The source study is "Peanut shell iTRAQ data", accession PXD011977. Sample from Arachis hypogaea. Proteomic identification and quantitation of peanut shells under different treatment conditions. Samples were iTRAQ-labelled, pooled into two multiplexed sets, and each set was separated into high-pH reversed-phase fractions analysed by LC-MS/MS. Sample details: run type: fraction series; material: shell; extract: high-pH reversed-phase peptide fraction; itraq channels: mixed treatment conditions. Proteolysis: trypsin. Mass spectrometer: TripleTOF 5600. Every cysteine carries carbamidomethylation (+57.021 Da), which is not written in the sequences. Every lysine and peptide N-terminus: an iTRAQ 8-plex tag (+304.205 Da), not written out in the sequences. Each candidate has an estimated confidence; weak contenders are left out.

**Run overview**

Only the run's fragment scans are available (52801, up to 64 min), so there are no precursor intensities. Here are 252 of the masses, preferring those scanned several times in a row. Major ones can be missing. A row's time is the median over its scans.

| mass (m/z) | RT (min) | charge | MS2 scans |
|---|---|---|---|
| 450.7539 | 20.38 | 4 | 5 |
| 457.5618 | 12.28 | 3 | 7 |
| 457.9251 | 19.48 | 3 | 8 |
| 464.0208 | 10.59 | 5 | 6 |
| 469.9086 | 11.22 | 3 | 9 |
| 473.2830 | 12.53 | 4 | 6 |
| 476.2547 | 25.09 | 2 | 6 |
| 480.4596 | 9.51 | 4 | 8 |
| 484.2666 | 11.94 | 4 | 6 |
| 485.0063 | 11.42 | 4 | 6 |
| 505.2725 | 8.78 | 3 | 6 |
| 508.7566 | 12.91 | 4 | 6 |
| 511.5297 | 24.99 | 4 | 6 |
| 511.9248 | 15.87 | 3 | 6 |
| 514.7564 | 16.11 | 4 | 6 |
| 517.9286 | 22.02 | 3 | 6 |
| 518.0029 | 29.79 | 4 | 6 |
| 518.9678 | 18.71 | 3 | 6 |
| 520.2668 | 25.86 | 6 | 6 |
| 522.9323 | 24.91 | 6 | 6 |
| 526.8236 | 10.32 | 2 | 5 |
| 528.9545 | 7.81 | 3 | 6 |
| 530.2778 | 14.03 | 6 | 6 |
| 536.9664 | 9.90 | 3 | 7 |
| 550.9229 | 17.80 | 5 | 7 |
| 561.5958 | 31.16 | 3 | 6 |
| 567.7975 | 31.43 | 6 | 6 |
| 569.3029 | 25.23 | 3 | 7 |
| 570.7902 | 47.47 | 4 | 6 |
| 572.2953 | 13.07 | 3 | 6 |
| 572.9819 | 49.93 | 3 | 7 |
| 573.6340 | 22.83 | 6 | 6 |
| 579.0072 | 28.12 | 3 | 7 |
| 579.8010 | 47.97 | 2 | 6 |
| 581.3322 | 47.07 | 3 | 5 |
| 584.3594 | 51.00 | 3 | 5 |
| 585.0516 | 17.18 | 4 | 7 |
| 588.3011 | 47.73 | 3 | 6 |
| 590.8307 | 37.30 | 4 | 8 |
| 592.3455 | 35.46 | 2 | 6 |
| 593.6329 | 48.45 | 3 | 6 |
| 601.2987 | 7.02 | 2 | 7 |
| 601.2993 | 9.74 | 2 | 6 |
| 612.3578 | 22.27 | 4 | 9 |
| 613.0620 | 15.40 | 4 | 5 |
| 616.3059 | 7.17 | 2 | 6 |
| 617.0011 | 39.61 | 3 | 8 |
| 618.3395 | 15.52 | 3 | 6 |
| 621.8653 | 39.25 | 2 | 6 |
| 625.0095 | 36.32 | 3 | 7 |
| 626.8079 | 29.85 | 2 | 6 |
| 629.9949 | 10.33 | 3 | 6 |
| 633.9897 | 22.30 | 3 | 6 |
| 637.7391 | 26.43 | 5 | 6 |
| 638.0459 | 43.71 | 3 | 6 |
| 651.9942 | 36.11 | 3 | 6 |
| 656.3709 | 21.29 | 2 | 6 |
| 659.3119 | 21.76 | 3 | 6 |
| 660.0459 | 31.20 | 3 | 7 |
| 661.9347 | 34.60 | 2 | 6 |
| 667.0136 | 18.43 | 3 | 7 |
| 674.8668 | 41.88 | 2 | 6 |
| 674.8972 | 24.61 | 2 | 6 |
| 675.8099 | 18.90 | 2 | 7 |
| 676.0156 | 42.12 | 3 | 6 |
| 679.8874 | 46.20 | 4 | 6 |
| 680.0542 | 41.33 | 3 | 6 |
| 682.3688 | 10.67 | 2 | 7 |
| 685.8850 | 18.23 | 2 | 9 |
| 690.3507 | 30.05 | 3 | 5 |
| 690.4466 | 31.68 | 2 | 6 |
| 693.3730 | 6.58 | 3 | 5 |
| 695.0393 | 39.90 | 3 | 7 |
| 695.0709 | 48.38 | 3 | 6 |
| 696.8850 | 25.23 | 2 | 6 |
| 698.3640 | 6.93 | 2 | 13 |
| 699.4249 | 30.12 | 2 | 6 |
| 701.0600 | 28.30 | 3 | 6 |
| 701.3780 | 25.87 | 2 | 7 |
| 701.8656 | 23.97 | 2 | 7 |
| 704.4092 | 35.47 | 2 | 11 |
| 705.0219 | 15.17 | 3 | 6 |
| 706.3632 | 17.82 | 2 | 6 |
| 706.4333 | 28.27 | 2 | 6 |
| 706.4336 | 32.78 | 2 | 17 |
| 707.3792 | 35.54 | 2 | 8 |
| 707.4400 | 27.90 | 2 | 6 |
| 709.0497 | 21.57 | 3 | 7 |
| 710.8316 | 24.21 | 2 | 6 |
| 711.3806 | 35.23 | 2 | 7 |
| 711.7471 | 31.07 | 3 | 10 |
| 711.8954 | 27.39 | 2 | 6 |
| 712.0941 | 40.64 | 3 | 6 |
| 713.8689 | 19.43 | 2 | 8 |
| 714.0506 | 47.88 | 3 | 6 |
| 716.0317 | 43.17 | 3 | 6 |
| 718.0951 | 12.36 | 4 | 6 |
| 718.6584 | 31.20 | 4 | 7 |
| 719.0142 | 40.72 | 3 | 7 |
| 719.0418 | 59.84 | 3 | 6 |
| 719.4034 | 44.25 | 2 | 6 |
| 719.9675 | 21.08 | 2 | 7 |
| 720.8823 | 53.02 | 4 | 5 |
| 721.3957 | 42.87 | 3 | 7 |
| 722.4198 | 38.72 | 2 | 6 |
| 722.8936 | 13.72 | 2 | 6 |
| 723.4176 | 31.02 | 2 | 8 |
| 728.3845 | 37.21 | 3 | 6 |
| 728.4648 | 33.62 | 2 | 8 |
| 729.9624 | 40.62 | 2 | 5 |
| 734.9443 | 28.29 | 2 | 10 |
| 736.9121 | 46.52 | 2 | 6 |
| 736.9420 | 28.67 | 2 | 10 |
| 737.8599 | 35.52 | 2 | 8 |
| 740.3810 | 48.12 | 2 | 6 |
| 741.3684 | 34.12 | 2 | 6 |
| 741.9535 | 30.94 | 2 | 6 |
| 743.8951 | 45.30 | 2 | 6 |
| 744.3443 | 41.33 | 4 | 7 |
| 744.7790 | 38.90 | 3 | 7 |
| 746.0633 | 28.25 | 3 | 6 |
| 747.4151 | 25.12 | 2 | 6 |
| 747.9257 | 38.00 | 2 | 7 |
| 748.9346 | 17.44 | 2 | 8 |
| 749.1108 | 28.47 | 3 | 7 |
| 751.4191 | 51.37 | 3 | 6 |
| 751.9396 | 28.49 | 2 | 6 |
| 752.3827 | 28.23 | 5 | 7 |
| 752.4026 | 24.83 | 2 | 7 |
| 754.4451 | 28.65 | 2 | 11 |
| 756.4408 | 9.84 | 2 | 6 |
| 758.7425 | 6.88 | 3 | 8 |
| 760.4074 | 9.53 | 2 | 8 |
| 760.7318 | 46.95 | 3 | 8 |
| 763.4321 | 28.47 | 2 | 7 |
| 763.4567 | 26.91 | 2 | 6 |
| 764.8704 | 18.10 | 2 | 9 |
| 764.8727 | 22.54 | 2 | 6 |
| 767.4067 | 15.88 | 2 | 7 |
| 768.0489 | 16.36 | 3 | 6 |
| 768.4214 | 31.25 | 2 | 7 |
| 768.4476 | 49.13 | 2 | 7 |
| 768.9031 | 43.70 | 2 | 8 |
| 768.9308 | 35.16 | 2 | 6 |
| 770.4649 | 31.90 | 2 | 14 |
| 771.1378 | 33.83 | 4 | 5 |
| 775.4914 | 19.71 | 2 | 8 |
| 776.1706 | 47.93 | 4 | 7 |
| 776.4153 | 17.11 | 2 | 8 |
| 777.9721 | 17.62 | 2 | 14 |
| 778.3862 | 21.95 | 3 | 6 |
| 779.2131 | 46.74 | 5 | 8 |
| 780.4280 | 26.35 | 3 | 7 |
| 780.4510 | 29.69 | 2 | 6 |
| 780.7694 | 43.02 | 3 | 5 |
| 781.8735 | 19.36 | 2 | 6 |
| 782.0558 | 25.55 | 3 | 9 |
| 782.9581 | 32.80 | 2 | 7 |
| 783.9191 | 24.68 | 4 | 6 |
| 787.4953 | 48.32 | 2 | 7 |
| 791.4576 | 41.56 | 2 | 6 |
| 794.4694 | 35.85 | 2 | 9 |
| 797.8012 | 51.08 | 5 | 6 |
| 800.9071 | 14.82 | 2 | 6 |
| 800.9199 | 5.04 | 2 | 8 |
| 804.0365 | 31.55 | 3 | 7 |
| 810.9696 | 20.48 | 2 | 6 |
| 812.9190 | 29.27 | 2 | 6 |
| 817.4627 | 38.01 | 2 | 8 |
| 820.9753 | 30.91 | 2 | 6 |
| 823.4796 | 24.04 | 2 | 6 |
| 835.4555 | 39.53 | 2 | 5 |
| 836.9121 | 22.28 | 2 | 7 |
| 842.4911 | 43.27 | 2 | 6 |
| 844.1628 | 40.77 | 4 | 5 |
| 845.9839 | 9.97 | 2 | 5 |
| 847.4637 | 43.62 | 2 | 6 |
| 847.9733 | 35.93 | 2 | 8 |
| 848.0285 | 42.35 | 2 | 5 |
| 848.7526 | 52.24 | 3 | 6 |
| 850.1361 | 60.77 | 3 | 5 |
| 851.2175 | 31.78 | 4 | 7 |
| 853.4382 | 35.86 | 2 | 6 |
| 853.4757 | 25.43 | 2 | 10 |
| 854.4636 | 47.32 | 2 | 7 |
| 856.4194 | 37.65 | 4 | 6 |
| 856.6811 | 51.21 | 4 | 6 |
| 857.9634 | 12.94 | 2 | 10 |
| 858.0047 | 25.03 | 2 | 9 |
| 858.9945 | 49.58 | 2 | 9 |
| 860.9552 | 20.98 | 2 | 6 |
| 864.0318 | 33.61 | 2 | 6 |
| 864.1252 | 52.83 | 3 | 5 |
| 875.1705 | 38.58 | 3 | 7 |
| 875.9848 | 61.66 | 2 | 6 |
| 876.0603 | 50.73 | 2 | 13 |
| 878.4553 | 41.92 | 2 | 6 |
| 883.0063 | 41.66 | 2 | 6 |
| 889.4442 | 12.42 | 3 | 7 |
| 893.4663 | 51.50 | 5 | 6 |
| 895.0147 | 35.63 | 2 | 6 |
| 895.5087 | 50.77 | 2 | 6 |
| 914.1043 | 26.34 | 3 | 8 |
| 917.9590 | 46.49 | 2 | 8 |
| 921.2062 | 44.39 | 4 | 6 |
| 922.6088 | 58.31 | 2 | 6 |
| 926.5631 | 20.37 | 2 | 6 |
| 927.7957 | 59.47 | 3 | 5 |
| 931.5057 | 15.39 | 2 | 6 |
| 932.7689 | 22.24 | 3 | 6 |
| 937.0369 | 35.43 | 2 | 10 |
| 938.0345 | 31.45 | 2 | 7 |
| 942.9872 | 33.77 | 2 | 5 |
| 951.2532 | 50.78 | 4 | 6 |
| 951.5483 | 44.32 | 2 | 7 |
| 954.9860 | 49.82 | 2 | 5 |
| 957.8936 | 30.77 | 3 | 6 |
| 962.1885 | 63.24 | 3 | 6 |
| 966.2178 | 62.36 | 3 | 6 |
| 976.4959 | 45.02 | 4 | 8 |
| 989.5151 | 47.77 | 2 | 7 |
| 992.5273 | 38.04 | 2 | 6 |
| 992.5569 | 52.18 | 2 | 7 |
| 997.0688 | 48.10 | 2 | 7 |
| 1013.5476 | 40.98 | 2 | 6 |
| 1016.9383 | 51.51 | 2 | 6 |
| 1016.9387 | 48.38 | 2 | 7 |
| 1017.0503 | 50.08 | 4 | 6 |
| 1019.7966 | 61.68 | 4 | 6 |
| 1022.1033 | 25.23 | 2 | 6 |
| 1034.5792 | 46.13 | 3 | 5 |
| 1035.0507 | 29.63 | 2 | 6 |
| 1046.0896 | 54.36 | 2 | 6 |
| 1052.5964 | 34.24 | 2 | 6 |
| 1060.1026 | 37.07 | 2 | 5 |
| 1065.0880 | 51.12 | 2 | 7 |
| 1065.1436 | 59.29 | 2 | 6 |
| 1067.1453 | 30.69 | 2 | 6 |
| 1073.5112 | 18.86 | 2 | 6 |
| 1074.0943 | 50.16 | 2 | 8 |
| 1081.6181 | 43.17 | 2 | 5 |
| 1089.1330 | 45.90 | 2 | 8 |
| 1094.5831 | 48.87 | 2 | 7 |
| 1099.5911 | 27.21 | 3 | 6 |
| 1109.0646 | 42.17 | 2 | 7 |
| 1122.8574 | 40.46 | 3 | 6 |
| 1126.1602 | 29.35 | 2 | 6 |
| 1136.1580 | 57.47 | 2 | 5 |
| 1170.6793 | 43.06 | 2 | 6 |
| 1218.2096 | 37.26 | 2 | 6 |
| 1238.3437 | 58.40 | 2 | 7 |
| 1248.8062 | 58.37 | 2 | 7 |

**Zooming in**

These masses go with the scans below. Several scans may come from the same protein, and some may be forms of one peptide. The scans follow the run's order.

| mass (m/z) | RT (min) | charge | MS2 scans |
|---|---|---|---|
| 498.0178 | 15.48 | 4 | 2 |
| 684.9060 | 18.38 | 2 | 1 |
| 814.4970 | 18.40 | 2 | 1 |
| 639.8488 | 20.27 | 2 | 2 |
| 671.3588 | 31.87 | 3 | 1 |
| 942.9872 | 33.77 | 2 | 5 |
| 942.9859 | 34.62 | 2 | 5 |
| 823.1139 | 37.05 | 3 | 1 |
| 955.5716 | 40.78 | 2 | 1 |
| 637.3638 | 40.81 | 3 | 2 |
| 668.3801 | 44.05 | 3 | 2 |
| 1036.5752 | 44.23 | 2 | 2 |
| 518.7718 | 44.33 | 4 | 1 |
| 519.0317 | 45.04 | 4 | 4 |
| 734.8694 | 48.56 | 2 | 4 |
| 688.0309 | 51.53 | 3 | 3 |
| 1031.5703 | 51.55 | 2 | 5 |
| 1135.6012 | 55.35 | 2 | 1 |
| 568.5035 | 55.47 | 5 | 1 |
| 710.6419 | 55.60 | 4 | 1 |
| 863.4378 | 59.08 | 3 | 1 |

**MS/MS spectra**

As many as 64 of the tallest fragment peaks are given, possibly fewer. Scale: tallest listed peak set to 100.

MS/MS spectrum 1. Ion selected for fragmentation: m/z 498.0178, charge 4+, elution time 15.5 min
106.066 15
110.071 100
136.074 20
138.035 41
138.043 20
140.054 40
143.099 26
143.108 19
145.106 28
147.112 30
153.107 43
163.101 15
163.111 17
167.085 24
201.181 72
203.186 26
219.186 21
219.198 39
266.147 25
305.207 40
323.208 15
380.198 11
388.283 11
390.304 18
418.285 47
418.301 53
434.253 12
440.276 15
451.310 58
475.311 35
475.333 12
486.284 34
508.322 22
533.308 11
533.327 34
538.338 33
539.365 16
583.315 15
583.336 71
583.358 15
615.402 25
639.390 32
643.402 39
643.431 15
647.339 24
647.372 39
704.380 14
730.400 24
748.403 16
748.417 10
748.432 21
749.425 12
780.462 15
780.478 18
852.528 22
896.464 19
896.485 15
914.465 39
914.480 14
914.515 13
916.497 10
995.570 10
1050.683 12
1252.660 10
Marked peaks: nothing assigned
Candidate peptides: unknown

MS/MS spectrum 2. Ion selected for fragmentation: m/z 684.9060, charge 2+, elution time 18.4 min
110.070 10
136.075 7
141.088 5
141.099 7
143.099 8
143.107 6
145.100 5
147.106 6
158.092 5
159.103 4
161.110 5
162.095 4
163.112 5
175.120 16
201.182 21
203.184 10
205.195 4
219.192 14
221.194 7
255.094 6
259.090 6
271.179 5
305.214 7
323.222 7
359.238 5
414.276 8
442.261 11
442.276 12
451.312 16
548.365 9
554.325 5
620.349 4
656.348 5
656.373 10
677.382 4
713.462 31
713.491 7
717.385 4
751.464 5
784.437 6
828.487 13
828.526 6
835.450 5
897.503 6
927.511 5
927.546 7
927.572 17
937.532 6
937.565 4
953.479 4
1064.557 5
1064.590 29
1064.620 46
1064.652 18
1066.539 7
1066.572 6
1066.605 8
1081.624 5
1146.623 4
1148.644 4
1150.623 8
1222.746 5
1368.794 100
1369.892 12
Marked peaks: 110.070 (immonium H); 158.092 (y1-NH3); 175.120 (y1); 271.179 (y2-NH3); 305.214 (cleaved tag); 359.238 (y3); 414.276 (a1); 442.276 (b1); 656.373 (b3); 713.462 (y7); 784.437 (b5); 828.487 (y8); 897.503 (b6); 927.572 (y9); 1081.624 (b8)
Candidate peptides:
#1 HVDGALLALR, 99%
Source protein: RRM domain-containing protein (Ahy_A03g014797, A0A445DYM4)

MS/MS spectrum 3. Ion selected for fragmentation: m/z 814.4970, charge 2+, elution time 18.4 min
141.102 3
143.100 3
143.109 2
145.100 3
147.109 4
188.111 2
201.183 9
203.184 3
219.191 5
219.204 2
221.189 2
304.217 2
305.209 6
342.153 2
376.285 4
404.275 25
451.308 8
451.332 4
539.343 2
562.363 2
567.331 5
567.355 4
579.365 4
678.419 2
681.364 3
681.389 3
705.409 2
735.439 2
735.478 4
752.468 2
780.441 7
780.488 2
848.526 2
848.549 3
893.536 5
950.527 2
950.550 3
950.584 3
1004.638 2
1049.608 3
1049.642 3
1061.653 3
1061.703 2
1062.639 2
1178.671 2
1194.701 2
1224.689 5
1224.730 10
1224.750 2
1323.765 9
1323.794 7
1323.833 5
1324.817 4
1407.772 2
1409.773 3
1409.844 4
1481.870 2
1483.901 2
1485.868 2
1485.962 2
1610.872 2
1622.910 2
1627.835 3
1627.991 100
Marked peaks: 305.209 (cleaved tag); 376.285 (a1); 404.275 (b1); 539.343 (a2); 567.355 (b2); 681.389 (b4); 735.478 (y4); 780.441 (b5); 848.549 (y5); 893.536 (b6); 950.550 (b7); 1004.638 (y7); 1049.642 (b8); 1061.653 (y8); 1224.730 (y9); 1627.991 (parent)
Candidate peptides:
#1 VYGGVIGVQK, 99%
Source protein: COP9 signalosome complex subunit 6 (Ahy_A05g021721, A0A444XBF1)

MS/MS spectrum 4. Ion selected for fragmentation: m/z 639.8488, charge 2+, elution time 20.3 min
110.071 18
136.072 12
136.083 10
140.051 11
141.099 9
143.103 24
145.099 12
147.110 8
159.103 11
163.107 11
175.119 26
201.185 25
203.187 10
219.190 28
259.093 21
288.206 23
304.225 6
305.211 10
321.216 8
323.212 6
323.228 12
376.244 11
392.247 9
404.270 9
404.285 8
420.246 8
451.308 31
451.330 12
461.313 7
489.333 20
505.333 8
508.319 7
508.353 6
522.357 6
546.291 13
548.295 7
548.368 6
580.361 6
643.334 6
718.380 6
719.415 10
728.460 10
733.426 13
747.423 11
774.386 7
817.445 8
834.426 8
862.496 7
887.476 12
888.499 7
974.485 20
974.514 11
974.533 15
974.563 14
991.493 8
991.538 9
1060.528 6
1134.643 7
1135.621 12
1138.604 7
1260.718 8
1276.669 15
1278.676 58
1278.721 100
Marked peaks: 175.119 (y1); 288.206 (y2); 392.247 (b1); 505.333 (b2); 546.291 (y4); 733.426 (b4); 774.386 (y6); 862.496 (b5); 887.476 (y7); 991.538 (b6); 1278.721 (parent)
Candidate peptides:
#1 SILDEELR, 45%
#2 SIIDEELR, 45%
Source protein: Geranylgeranyl transferase type-2 subunit alpha (Ahy_B09g095724, A0A444XFV8)

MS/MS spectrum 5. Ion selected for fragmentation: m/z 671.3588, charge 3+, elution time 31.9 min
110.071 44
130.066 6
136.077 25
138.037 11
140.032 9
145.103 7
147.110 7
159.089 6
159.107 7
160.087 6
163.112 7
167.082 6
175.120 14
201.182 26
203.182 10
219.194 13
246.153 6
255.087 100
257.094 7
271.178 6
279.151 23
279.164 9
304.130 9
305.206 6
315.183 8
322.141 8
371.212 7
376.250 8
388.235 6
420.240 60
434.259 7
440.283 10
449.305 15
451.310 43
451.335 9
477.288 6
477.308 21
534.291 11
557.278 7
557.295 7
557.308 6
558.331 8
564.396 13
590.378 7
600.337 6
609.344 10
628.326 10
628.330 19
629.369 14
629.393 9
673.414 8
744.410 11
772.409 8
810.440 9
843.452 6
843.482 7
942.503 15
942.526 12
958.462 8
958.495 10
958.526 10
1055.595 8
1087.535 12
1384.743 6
Marked peaks: 110.071 (immonium H); 136.077 (immonium Y); 175.120 (y1); 271.178 (y2-NH3); 279.151 (b2²⁺); 304.130 (int. YGT-H2O); 322.141 (int. YGT); 371.212 (b4²⁺); 420.240 (b1); 557.295 (b2); 600.337 (a3); 609.344 (y5); 628.330 (b3); 772.409 (y6); 810.440 (b5-H2O); 942.503 (y8); 1055.595 (y9); 1384.743 (y12)
Candidate peptides:
#1 DHAISELGIYGTYLR, 99%
Source protein: Glutathione synthetase (Ahy_A06g027428, A0A445CNM9)

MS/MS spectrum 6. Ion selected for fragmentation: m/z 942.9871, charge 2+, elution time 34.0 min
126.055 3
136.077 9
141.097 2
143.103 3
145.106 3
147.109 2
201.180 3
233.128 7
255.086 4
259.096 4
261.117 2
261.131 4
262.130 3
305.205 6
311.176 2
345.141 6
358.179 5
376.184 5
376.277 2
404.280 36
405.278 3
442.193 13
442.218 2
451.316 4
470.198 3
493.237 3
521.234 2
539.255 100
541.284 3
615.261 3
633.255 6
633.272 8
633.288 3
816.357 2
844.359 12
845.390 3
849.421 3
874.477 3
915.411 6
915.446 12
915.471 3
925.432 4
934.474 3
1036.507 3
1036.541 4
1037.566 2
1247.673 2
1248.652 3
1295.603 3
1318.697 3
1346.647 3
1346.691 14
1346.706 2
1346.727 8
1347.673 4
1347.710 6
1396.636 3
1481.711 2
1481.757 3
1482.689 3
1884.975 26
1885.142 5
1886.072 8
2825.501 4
Marked peaks: 136.077 (immonium Y); 345.141 (y2); 404.280 (b1); 442.193 (y3); 539.255 (y4); 633.272 (int. PPGSMY); 849.421 (y7); 934.474 (parent-NH3²⁺); 1036.541 (b7); 1346.706 (b10)
Candidate peptides:
#1 VPPGSMYPNVPPYY, 90%
Source protein: RRM domain-containing protein (Ahy_A03g014797, A0A445DYM4)

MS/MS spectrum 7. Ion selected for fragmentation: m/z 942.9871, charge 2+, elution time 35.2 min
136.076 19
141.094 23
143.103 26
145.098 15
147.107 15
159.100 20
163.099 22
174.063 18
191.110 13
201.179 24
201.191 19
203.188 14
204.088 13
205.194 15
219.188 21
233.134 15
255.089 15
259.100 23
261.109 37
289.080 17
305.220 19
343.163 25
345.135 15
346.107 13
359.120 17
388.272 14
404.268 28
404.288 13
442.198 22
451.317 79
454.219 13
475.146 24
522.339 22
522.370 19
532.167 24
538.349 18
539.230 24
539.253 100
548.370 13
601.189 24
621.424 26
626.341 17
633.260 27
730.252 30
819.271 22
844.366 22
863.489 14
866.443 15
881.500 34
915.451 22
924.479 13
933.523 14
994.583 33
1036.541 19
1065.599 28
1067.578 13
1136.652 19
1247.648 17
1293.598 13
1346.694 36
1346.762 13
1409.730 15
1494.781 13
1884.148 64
The same precursor as scan 6. Recurring here: scan 6's b1, b7, b10, y3 and y4.
Marked peaks: 136.076 (immonium Y); 404.288 (b1); 442.198 (y3); 539.253 (y4); 1036.541 (b7); 1247.648 (b9); 1346.694 (b10)
Candidate peptides:
#1 VPPGSMYPNVPPYY, 90%
Source protein: RRM domain-containing protein (Ahy_A03g014797, A0A445DYM4)

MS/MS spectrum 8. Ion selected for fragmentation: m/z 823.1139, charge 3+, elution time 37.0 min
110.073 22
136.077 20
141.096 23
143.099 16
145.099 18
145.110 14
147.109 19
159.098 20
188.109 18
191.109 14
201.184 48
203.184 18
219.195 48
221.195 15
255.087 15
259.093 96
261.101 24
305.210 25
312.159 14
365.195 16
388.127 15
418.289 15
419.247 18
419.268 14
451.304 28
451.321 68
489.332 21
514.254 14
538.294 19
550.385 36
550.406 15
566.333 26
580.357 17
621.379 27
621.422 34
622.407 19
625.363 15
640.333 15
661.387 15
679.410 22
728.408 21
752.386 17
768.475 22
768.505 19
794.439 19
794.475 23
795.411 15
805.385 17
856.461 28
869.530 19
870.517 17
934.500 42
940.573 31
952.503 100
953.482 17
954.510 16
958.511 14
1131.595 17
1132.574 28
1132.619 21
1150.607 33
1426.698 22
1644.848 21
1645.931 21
Marked peaks: 305.210 (cleaved tag); 419.247 (b1); 451.321 (y1); 550.385 (y2); 566.333 (b2); 621.422 (y3); 661.387 (b3-H2O); 679.410 (b3); 768.505 (y4); 794.439 (b4); 869.530 (y5); 934.500 (b6-H2O); 940.573 (y6); 952.503 (b6); 1132.574 (b8-H2O); 1150.607 (b8); 1426.698 (b10)
Candidate peptides:
#1 NFIDGTPTFETATFAVK, 99%
Source protein: Pectinesterase (Ahy_B06g081714, A0A444YLT3)

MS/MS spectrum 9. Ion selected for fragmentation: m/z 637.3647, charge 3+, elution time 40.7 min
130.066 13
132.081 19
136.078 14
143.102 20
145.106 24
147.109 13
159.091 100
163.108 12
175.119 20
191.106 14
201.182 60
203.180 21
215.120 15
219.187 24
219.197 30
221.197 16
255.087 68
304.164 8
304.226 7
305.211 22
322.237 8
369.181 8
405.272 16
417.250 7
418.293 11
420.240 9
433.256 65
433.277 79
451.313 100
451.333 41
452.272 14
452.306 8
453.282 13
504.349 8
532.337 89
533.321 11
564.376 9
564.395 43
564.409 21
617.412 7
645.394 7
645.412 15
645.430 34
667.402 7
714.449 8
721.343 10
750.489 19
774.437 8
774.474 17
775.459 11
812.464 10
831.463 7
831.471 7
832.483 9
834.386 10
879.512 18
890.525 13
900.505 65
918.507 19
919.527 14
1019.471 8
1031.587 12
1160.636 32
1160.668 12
Marked peaks: 159.091 (immonium W); 305.211 (cleaved tag); 405.272 (a1); 433.277 (b1); 451.313 (y1); 504.349 (a2); 532.337 (b2); 564.409 (y2); 645.430 (b3); 750.489 (y3); 774.474 (b4); 831.471 (b5); 879.512 (y4); 890.525 (a6); 900.505 (b6-H2O); 918.507 (b6); 1031.587 (b7); 1160.636 (b8)
Candidate peptides:
#1 QVLEGSLEWLK, 99%
Source protein: Conserved oligomeric Golgi complex subunit 1 (Ahy_A09g042628, A0A445BGF8)

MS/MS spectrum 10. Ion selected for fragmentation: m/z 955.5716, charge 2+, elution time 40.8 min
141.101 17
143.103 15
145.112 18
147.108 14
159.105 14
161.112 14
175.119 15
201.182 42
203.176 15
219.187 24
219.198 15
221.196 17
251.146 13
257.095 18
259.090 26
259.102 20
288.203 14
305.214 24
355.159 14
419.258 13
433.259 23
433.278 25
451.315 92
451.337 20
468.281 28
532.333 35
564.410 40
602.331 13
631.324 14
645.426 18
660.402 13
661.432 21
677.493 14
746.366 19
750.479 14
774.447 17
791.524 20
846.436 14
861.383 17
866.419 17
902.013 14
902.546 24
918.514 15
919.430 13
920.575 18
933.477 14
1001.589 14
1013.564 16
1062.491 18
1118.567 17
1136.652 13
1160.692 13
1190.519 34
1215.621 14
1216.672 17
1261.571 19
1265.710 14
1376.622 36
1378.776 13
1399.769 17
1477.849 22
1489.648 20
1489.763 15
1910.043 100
The same neutral mass as scan 9, in a different charge state and at about the same time. The peaks in common include that scan's b1, b2, b3, b6, y1, y2 and y3.
Marked peaks: 433.278 (b1); 451.315 (y1); 532.333 (b2); 564.410 (y2); 645.426 (b3); 750.479 (y3); 918.514 (b6); 1136.652 (y7); 1265.710 (y8); 1378.776 (y9); 1477.849 (y10)
Candidate peptides:
#1 QVLEGSLEWLK, 99%
Source protein: Conserved oligomeric Golgi complex subunit 1 (Ahy_A09g042628, A0A445BGF8)
Another precursor seems to contribute: YYDDSNQADIDEDVENLIK [z=3] - 746.366 (b3); 791.524 (y4); 861.383 (b4); 1190.519 (b7)

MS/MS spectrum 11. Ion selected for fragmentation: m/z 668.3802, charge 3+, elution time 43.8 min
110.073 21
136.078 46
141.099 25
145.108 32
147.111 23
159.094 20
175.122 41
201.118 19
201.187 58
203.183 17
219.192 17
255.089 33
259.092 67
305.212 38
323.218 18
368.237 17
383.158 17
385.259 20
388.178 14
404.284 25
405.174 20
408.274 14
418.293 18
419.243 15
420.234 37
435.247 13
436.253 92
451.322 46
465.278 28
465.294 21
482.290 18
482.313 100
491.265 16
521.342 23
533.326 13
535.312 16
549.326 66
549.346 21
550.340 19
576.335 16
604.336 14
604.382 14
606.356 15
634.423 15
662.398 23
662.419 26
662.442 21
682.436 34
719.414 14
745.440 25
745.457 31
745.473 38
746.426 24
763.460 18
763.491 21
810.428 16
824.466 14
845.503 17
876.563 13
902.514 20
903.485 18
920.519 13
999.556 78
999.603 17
Marked peaks: 136.078 (immonium Y); 175.122 (y1); 368.237 (y3-NH3); 385.259 (y3); 436.253 (b1); 465.278 (y4-NH3); 482.313 (y4); 521.342 (a2); 549.346 (b2); 634.423 (a3); 662.398 (parent-H2O³⁺); 662.419 (b3); 682.436 (y6); 719.414 (y13-NH3²⁺); 745.457 (b4-H2O); 763.460 (b4); 845.503 (y7); 876.563 (b5); 902.514 (y8); 999.556 (y9)
Candidate peptides:
#1 MIITLQPGYSIPPLR, 99%
Source protein: 50S ribosomal protein L23, chloroplastic (Ahy_A09g046527, A0A445BQ35)

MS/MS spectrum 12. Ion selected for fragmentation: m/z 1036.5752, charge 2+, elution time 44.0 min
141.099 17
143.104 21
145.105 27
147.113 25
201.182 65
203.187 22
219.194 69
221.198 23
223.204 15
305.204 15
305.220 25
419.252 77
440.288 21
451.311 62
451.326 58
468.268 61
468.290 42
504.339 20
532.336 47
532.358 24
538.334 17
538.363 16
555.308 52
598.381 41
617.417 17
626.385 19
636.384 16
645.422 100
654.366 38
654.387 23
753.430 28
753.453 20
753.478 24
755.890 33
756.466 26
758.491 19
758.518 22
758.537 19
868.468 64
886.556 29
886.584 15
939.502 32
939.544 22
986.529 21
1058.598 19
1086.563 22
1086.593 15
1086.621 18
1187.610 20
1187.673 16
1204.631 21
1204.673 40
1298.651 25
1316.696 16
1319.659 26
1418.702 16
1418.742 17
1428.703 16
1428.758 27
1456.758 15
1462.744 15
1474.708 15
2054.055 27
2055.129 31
Marked peaks: 440.288 (a1); 451.311 (y1); 468.268 (b1); 555.308 (b2); 598.381 (y2); 626.385 (a3); 654.387 (b3); 753.453 (b4); 756.466 (y4); 868.468 (b5); 939.502 (b6); 986.529 (y6); 1086.563 (b7); 1187.610 (b8); 1204.631 (y8); 1298.651 (b9-H2O); 1319.659 (y9); 1418.742 (y10); 1474.708 (b11)
Candidate peptides:
#1 YSVVDAFTESAFK, 99%
Source protein: Isomerase (Ahy_B06g079995, A0A444YGX7)

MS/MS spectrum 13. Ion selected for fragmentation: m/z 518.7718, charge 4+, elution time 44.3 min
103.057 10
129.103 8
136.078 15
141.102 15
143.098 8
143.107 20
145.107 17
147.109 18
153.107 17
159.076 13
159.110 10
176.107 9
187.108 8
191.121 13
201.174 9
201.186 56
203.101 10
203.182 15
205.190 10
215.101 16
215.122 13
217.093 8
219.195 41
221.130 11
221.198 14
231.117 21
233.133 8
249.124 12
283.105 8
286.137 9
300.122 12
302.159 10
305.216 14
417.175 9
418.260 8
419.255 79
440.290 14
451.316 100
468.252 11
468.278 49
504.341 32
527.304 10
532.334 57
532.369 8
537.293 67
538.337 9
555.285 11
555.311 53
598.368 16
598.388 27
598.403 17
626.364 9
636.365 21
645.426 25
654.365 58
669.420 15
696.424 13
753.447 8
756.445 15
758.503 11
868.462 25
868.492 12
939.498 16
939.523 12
The same neutral mass as scan 12, in a different charge state and at about the same time. Recurring here: that scan's b1, b2, b4, b5, b6, y1 and y2.
Marked peaks: 136.078 (immonium Y); 286.137 (int. VDA); 451.316 (y1); 468.278 (b1); 527.304 (a2); 537.293 (b2-H2O); 555.311 (b2); 598.388 (y2); 636.365 (b3-H2O); 654.365 (b3); 669.420 (y3); 753.447 (b4); 756.445 (y4); 868.462 (b5); 939.498 (b6)
Candidate peptides:
#1 YSVVDAFTESAFK, 99%
Source protein: Isomerase (Ahy_B06g079995, A0A444YGX7)

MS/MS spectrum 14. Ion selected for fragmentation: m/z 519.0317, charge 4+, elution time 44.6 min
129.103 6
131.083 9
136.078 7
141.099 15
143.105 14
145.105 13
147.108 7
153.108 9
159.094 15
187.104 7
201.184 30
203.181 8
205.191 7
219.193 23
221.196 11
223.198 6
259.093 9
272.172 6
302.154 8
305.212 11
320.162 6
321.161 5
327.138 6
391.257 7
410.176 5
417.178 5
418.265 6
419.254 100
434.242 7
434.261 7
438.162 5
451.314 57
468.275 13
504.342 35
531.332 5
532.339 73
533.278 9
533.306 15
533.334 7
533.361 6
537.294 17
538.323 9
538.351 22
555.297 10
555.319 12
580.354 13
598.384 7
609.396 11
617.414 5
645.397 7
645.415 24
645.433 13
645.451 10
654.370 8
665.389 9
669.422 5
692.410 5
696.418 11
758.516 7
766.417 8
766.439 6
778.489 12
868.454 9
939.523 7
Marked peaks: 136.078 (immonium Y); 305.212 (cleaved tag); 434.242 (y5-H2O²⁺); 451.314 (y1); 468.275 (b1); 537.294 (b2-H2O); 555.319 (b2); 598.384 (y2); 654.370 (b3); 669.422 (y3); 939.523 (b6)
Candidate peptides:
#1 YSVVDAFTESAFK isolated at M+1, 99%
Source protein: Isomerase (Ahy_B06g079995, A0A444YGX7)

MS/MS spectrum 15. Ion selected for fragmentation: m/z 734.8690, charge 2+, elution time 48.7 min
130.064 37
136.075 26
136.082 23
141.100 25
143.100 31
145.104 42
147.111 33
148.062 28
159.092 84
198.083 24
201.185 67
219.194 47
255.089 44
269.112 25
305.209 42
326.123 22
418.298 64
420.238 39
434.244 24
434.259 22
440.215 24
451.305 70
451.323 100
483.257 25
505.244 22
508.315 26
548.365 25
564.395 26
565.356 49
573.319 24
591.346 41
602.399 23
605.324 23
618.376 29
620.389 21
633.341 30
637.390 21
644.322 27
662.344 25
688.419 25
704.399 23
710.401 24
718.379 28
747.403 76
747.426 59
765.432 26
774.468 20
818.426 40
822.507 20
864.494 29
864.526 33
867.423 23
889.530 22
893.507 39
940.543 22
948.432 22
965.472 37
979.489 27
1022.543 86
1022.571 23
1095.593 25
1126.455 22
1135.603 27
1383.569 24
Marked peaks: 148.062 (y1); 418.298 (b1); 618.376 (b3); 747.426 (b4-H2O); 765.432 (b4); 893.507 (b6); 1022.543 (b7)
Candidate peptides:
#1 LAEFGAELEGE, 99%
Source protein: RRM domain-containing protein (Ahy_B09g097279, A0A444XNT7)
Another precursor seems to contribute: DQGGCGSCWAFSTIAAVEGINK [z=4] - 605.324 (b3); 662.344 (b4); 1126.455 (b8); 1383.569 (b10)

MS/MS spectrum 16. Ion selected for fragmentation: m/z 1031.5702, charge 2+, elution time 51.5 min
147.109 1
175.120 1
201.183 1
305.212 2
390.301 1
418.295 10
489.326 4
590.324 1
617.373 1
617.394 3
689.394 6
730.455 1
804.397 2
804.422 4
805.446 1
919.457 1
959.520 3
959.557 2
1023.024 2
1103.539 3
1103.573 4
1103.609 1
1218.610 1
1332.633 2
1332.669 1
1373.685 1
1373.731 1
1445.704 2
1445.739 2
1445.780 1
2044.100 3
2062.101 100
Marked peaks: 175.120 (y1); 305.212 (cleaved tag); 390.301 (a1); 418.295 (b1); 489.326 (b2); 590.324 (y5); 617.394 (b3); 689.394 (y6); 804.422 (y7); 919.457 (y8); 959.557 (b6); 1103.573 (y10); 1218.610 (y11); 1332.633 (y12); 1373.731 (b10); 1445.739 (y13)
Candidate peptides:
#1 IAQLNDAIDDVSSQLR, 99%
Source protein: Localized to the inner membrane of the chloroplast (Ahy_A07g034901, A0A445CD23)

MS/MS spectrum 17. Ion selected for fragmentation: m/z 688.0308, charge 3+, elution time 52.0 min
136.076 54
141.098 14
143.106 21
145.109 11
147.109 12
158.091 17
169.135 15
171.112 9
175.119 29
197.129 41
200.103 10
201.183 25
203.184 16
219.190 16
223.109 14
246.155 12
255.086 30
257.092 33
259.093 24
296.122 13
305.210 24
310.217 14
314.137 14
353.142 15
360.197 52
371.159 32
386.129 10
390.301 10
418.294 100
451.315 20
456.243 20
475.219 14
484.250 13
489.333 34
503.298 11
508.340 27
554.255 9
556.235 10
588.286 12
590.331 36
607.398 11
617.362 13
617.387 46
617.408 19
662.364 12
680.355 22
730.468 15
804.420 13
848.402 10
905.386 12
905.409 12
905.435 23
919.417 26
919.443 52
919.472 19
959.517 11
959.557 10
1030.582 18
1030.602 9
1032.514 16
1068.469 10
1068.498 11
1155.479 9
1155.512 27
Same neutral mass as scan 16, in a different charge state and at about the same time. Shared peaks include that scan's b1, b2, b3, b6, y1, y5, y7 and y8.
Marked peaks: 158.091 (y1-NH3); 175.119 (y1); 305.210 (cleaved tag); 390.301 (a1); 418.294 (b1); 489.333 (b2); 503.298 (y4); 590.331 (y5); 617.387 (b3); 730.468 (b4); 804.420 (y7); 919.443 (y8); 959.557 (b6); 1030.582 (b7); 1032.514 (y9)
Candidate peptides:
#1 IAQLNDAIDDVSSQLR, 99%
Source protein: Localized to the inner membrane of the chloroplast (Ahy_A07g034901, A0A445CD23)

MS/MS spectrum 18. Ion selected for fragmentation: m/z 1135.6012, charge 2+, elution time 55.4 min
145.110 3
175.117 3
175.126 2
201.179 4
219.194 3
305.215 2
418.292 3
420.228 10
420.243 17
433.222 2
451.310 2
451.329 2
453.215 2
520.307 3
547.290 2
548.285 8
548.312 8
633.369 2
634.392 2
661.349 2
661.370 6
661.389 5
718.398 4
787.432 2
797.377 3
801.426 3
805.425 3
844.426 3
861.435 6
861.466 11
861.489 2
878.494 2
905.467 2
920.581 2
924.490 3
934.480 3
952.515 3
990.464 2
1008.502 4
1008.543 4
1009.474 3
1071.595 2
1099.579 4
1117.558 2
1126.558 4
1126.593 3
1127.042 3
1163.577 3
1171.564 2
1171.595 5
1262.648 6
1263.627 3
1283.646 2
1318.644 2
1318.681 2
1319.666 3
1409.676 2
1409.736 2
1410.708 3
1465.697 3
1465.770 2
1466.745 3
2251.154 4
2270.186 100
Marked peaks: 175.117 (y1); 305.215 (cleaved tag); 420.243 (b1); 433.222 (y3-NH3); 520.307 (a2); 548.312 (b2); 661.389 (b3); 718.398 (b4); 787.432 (b5-H2O); 805.425 (b5); 844.426 (y7-NH3); 861.466 (y7); 934.480 (b6-H2O); 952.515 (b6); 1008.543 (y8); 1099.579 (b7); 1126.558 (parent-H2O²⁺); 1171.595 (y9); 1262.648 (b8); 1318.644 (y10); 1409.736 (b9); 1465.697 (y11)
Candidate peptides:
#1 DQIGSFFYFPSLNFQR, 99%
Source protein: Monocopper oxidase-like protein (Ahy_A05g021734, A0A445CYA9)

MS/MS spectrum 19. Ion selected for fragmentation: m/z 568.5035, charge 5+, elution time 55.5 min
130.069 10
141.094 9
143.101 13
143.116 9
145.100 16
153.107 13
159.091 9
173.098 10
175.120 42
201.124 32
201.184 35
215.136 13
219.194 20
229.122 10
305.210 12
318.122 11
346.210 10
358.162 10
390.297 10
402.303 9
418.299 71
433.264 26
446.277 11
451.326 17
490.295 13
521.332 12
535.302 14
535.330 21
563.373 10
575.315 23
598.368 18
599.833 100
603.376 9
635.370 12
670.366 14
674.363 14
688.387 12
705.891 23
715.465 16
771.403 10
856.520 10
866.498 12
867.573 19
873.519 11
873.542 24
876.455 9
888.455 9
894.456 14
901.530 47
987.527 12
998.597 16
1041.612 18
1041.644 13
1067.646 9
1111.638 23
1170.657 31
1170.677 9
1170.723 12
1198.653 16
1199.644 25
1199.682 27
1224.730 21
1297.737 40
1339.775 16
Marked peaks: 175.120 (y1); 305.210 (cleaved tag); 346.210 (b3²⁺); 358.162 (int. DIE); 535.302 (b2); 599.833 (b8²⁺); 705.891 (y9²⁺); 771.403 (y10²⁺); 867.573 (y4); 873.542 (a5); 876.455 (y12-H2O²⁺); 901.530 (b5); 998.597 (b6); 1111.638 (y6); 1170.677 (a8); 1198.653 (b8); 1224.730 (y7); 1297.737 (b9); 1339.775 (y8)
Candidate peptides:
#1 TERPLPAEVMADIEDIFKR, 99%
Source protein: NADP-dependent oxidoreductase domain-containing protein (Ahy_B02g059389, A0A445AGM3)

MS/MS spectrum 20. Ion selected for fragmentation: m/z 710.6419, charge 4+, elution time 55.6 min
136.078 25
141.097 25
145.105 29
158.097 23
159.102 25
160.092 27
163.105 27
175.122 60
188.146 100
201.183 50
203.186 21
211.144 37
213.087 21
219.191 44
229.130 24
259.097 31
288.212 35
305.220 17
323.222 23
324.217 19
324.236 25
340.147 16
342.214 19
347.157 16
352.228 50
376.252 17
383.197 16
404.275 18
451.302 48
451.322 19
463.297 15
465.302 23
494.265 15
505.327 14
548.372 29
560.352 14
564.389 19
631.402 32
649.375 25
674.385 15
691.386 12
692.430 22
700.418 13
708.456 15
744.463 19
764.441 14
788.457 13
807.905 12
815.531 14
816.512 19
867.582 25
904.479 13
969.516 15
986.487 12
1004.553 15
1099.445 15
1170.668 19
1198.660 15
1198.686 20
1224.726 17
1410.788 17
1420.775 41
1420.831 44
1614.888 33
Marked peaks: 175.122 (y1); 649.375 (b9²⁺); 674.385 (b3-NH3); 788.457 (b4); 867.582 (y4); 969.516 (y14²⁺); 986.487 (b15²⁺); 1198.686 (b8); 1224.726 (y7); 1410.788 (y9)
Candidate peptides:
#1 TERPLPAEVMADIEDIFKR isolated at M+1, 55%
#2 none of these, 45%
Source protein: NADP-dependent oxidoreductase domain-containing protein (Ahy_B02g059389, A0A445AGM3), if the peptide is right

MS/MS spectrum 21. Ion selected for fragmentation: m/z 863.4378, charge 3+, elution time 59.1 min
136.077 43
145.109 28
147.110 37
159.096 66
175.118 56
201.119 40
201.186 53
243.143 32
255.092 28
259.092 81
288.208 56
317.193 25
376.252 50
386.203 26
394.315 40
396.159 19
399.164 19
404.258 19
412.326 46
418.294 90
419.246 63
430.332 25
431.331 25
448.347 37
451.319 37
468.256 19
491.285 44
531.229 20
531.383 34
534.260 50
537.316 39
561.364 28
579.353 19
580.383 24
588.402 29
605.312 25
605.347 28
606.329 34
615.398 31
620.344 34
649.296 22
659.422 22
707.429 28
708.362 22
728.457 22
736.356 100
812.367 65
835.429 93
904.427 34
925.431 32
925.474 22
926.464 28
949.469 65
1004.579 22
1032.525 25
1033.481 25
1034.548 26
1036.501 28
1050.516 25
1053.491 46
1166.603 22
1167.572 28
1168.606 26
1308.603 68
Marked peaks: 136.077 (immonium Y); 175.118 (y1); 376.252 (b1); 419.246 (y3); 491.285 (b2); 534.260 (y4); 605.312 (b3); 649.296 (y5); 708.362 (a4); 736.356 (b4); 812.367 (y6); 835.429 (b5); 925.431 (y7); 926.464 (y15²⁺); 949.469 (b6); 1032.525 (b7-H2O); 1033.481 (b7-NH3); 1050.516 (b7); 1053.491 (y8); 1166.603 (y9); 1308.603 (b9)
Candidate peptides:
#1 AN(+0.98)NMVNTEEILQLYDDLMR isolated at M+1, 80%
#2 ANN(+0.98)MVNTEEILQLYDDLMR isolated at M+1, 10%
Source protein: Geranylgeranyl transferase type-2 subunit alpha (Ahy_B09g095724, A0A444XFV8)

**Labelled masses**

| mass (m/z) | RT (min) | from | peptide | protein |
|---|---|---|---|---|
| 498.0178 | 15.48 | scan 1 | unassigned | - |
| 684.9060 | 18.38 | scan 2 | HVDGALLALR | RRM domain-containing protein (A0A445DYM4) |
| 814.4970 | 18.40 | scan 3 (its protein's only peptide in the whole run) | VYGGVIGVQK | COP9 signalosome complex subunit 6 (A0A444XBF1) (rests on one peptide) |
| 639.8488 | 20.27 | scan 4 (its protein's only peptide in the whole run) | SILDEELR (I or L uncertain) | Geranylgeranyl transferase type-2 subunit alpha (A0A444XFV8) (rests on one peptide) |
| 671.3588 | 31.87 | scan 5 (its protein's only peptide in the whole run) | DHAISELGIYGTYLR | Glutathione synthetase (A0A445CNM9) (rests on one peptide) |
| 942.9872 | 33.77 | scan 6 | VPPGSMYPNVPPYY | RRM domain-containing protein (A0A445DYM4) |
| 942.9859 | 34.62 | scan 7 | VPPGSMYPNVPPYY | RRM domain-containing protein (A0A445DYM4) |
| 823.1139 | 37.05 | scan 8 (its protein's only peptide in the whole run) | NFIDGTPTFETATFAVK | Pectinesterase (A0A444YLT3) (rests on one peptide) |
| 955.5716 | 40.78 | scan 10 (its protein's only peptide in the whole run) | QVLEGSLEWLK | Conserved oligomeric Golgi complex subunit 1 (A0A445BGF8) (rests on one peptide) |
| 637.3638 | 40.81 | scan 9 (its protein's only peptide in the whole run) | QVLEGSLEWLK | Conserved oligomeric Golgi complex subunit 1 (A0A445BGF8) (rests on one peptide) |
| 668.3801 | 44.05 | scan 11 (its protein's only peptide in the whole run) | MIITLQPGYSIPPLR | 50S ribosomal protein L23, chloroplastic (A0A445BQ35) (rests on one peptide) |
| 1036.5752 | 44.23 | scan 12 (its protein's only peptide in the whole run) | YSVVDAFTESAFK | Isomerase (A0A444YGX7) (rests on one peptide) |
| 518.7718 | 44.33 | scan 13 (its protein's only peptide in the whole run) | YSVVDAFTESAFK | Isomerase (A0A444YGX7) (rests on one peptide) |
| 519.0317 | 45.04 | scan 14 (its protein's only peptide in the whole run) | YSVVDAFTESAFK isolated at M+1 | Isomerase (A0A444YGX7) (rests on one peptide) |
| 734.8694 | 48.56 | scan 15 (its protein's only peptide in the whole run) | LAEFGAELEGE | RRM domain-containing protein (A0A444XNT7) (rests on one peptide) |
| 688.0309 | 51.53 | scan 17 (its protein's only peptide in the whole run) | IAQLNDAIDDVSSQLR | Localized to the inner membrane of the chloroplast (A0A445CD23) (rests on one peptide) |
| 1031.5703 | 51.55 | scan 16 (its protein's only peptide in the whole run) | IAQLNDAIDDVSSQLR | Localized to the inner membrane of the chloroplast (A0A445CD23) (rests on one peptide) |
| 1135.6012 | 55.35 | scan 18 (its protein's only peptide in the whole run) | DQIGSFFYFPSLNFQR | Monocopper oxidase-like protein (A0A445CYA9) (rests on one peptide) |
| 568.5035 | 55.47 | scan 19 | TERPLPAEVMADIEDIFKR | NADP-dependent oxidoreductase domain-containing protein (A0A445AGM3) |
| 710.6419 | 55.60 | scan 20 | TERPLPAEVMADIEDIFKR isolated at M+1 (uncertain) | NADP-dependent oxidoreductase domain-containing protein (A0A445AGM3), if the peptide is right |
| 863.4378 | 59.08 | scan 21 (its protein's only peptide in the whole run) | AN(+0.98)NMVNTEEILQLYDDLMR isolated at M+1 (uncertain) | Geranylgeranyl transferase type-2 subunit alpha (A0A444XFV8) (rests on one peptide) |

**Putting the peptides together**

- Scans 2, 6 and 7: 2 peptides of RRM domain-containing protein (Ahy_A03g014797, A0A445DYM4). These scans cover residues 128-137 and 451-464 of its 464 residues.
- Scans 4 and 21: 2 peptides of Geranylgeranyl transferase type-2 subunit alpha (Ahy_B09g095724, A0A444XFV8). These scans cover residues 85-92 and 470-488 of its 700 residues.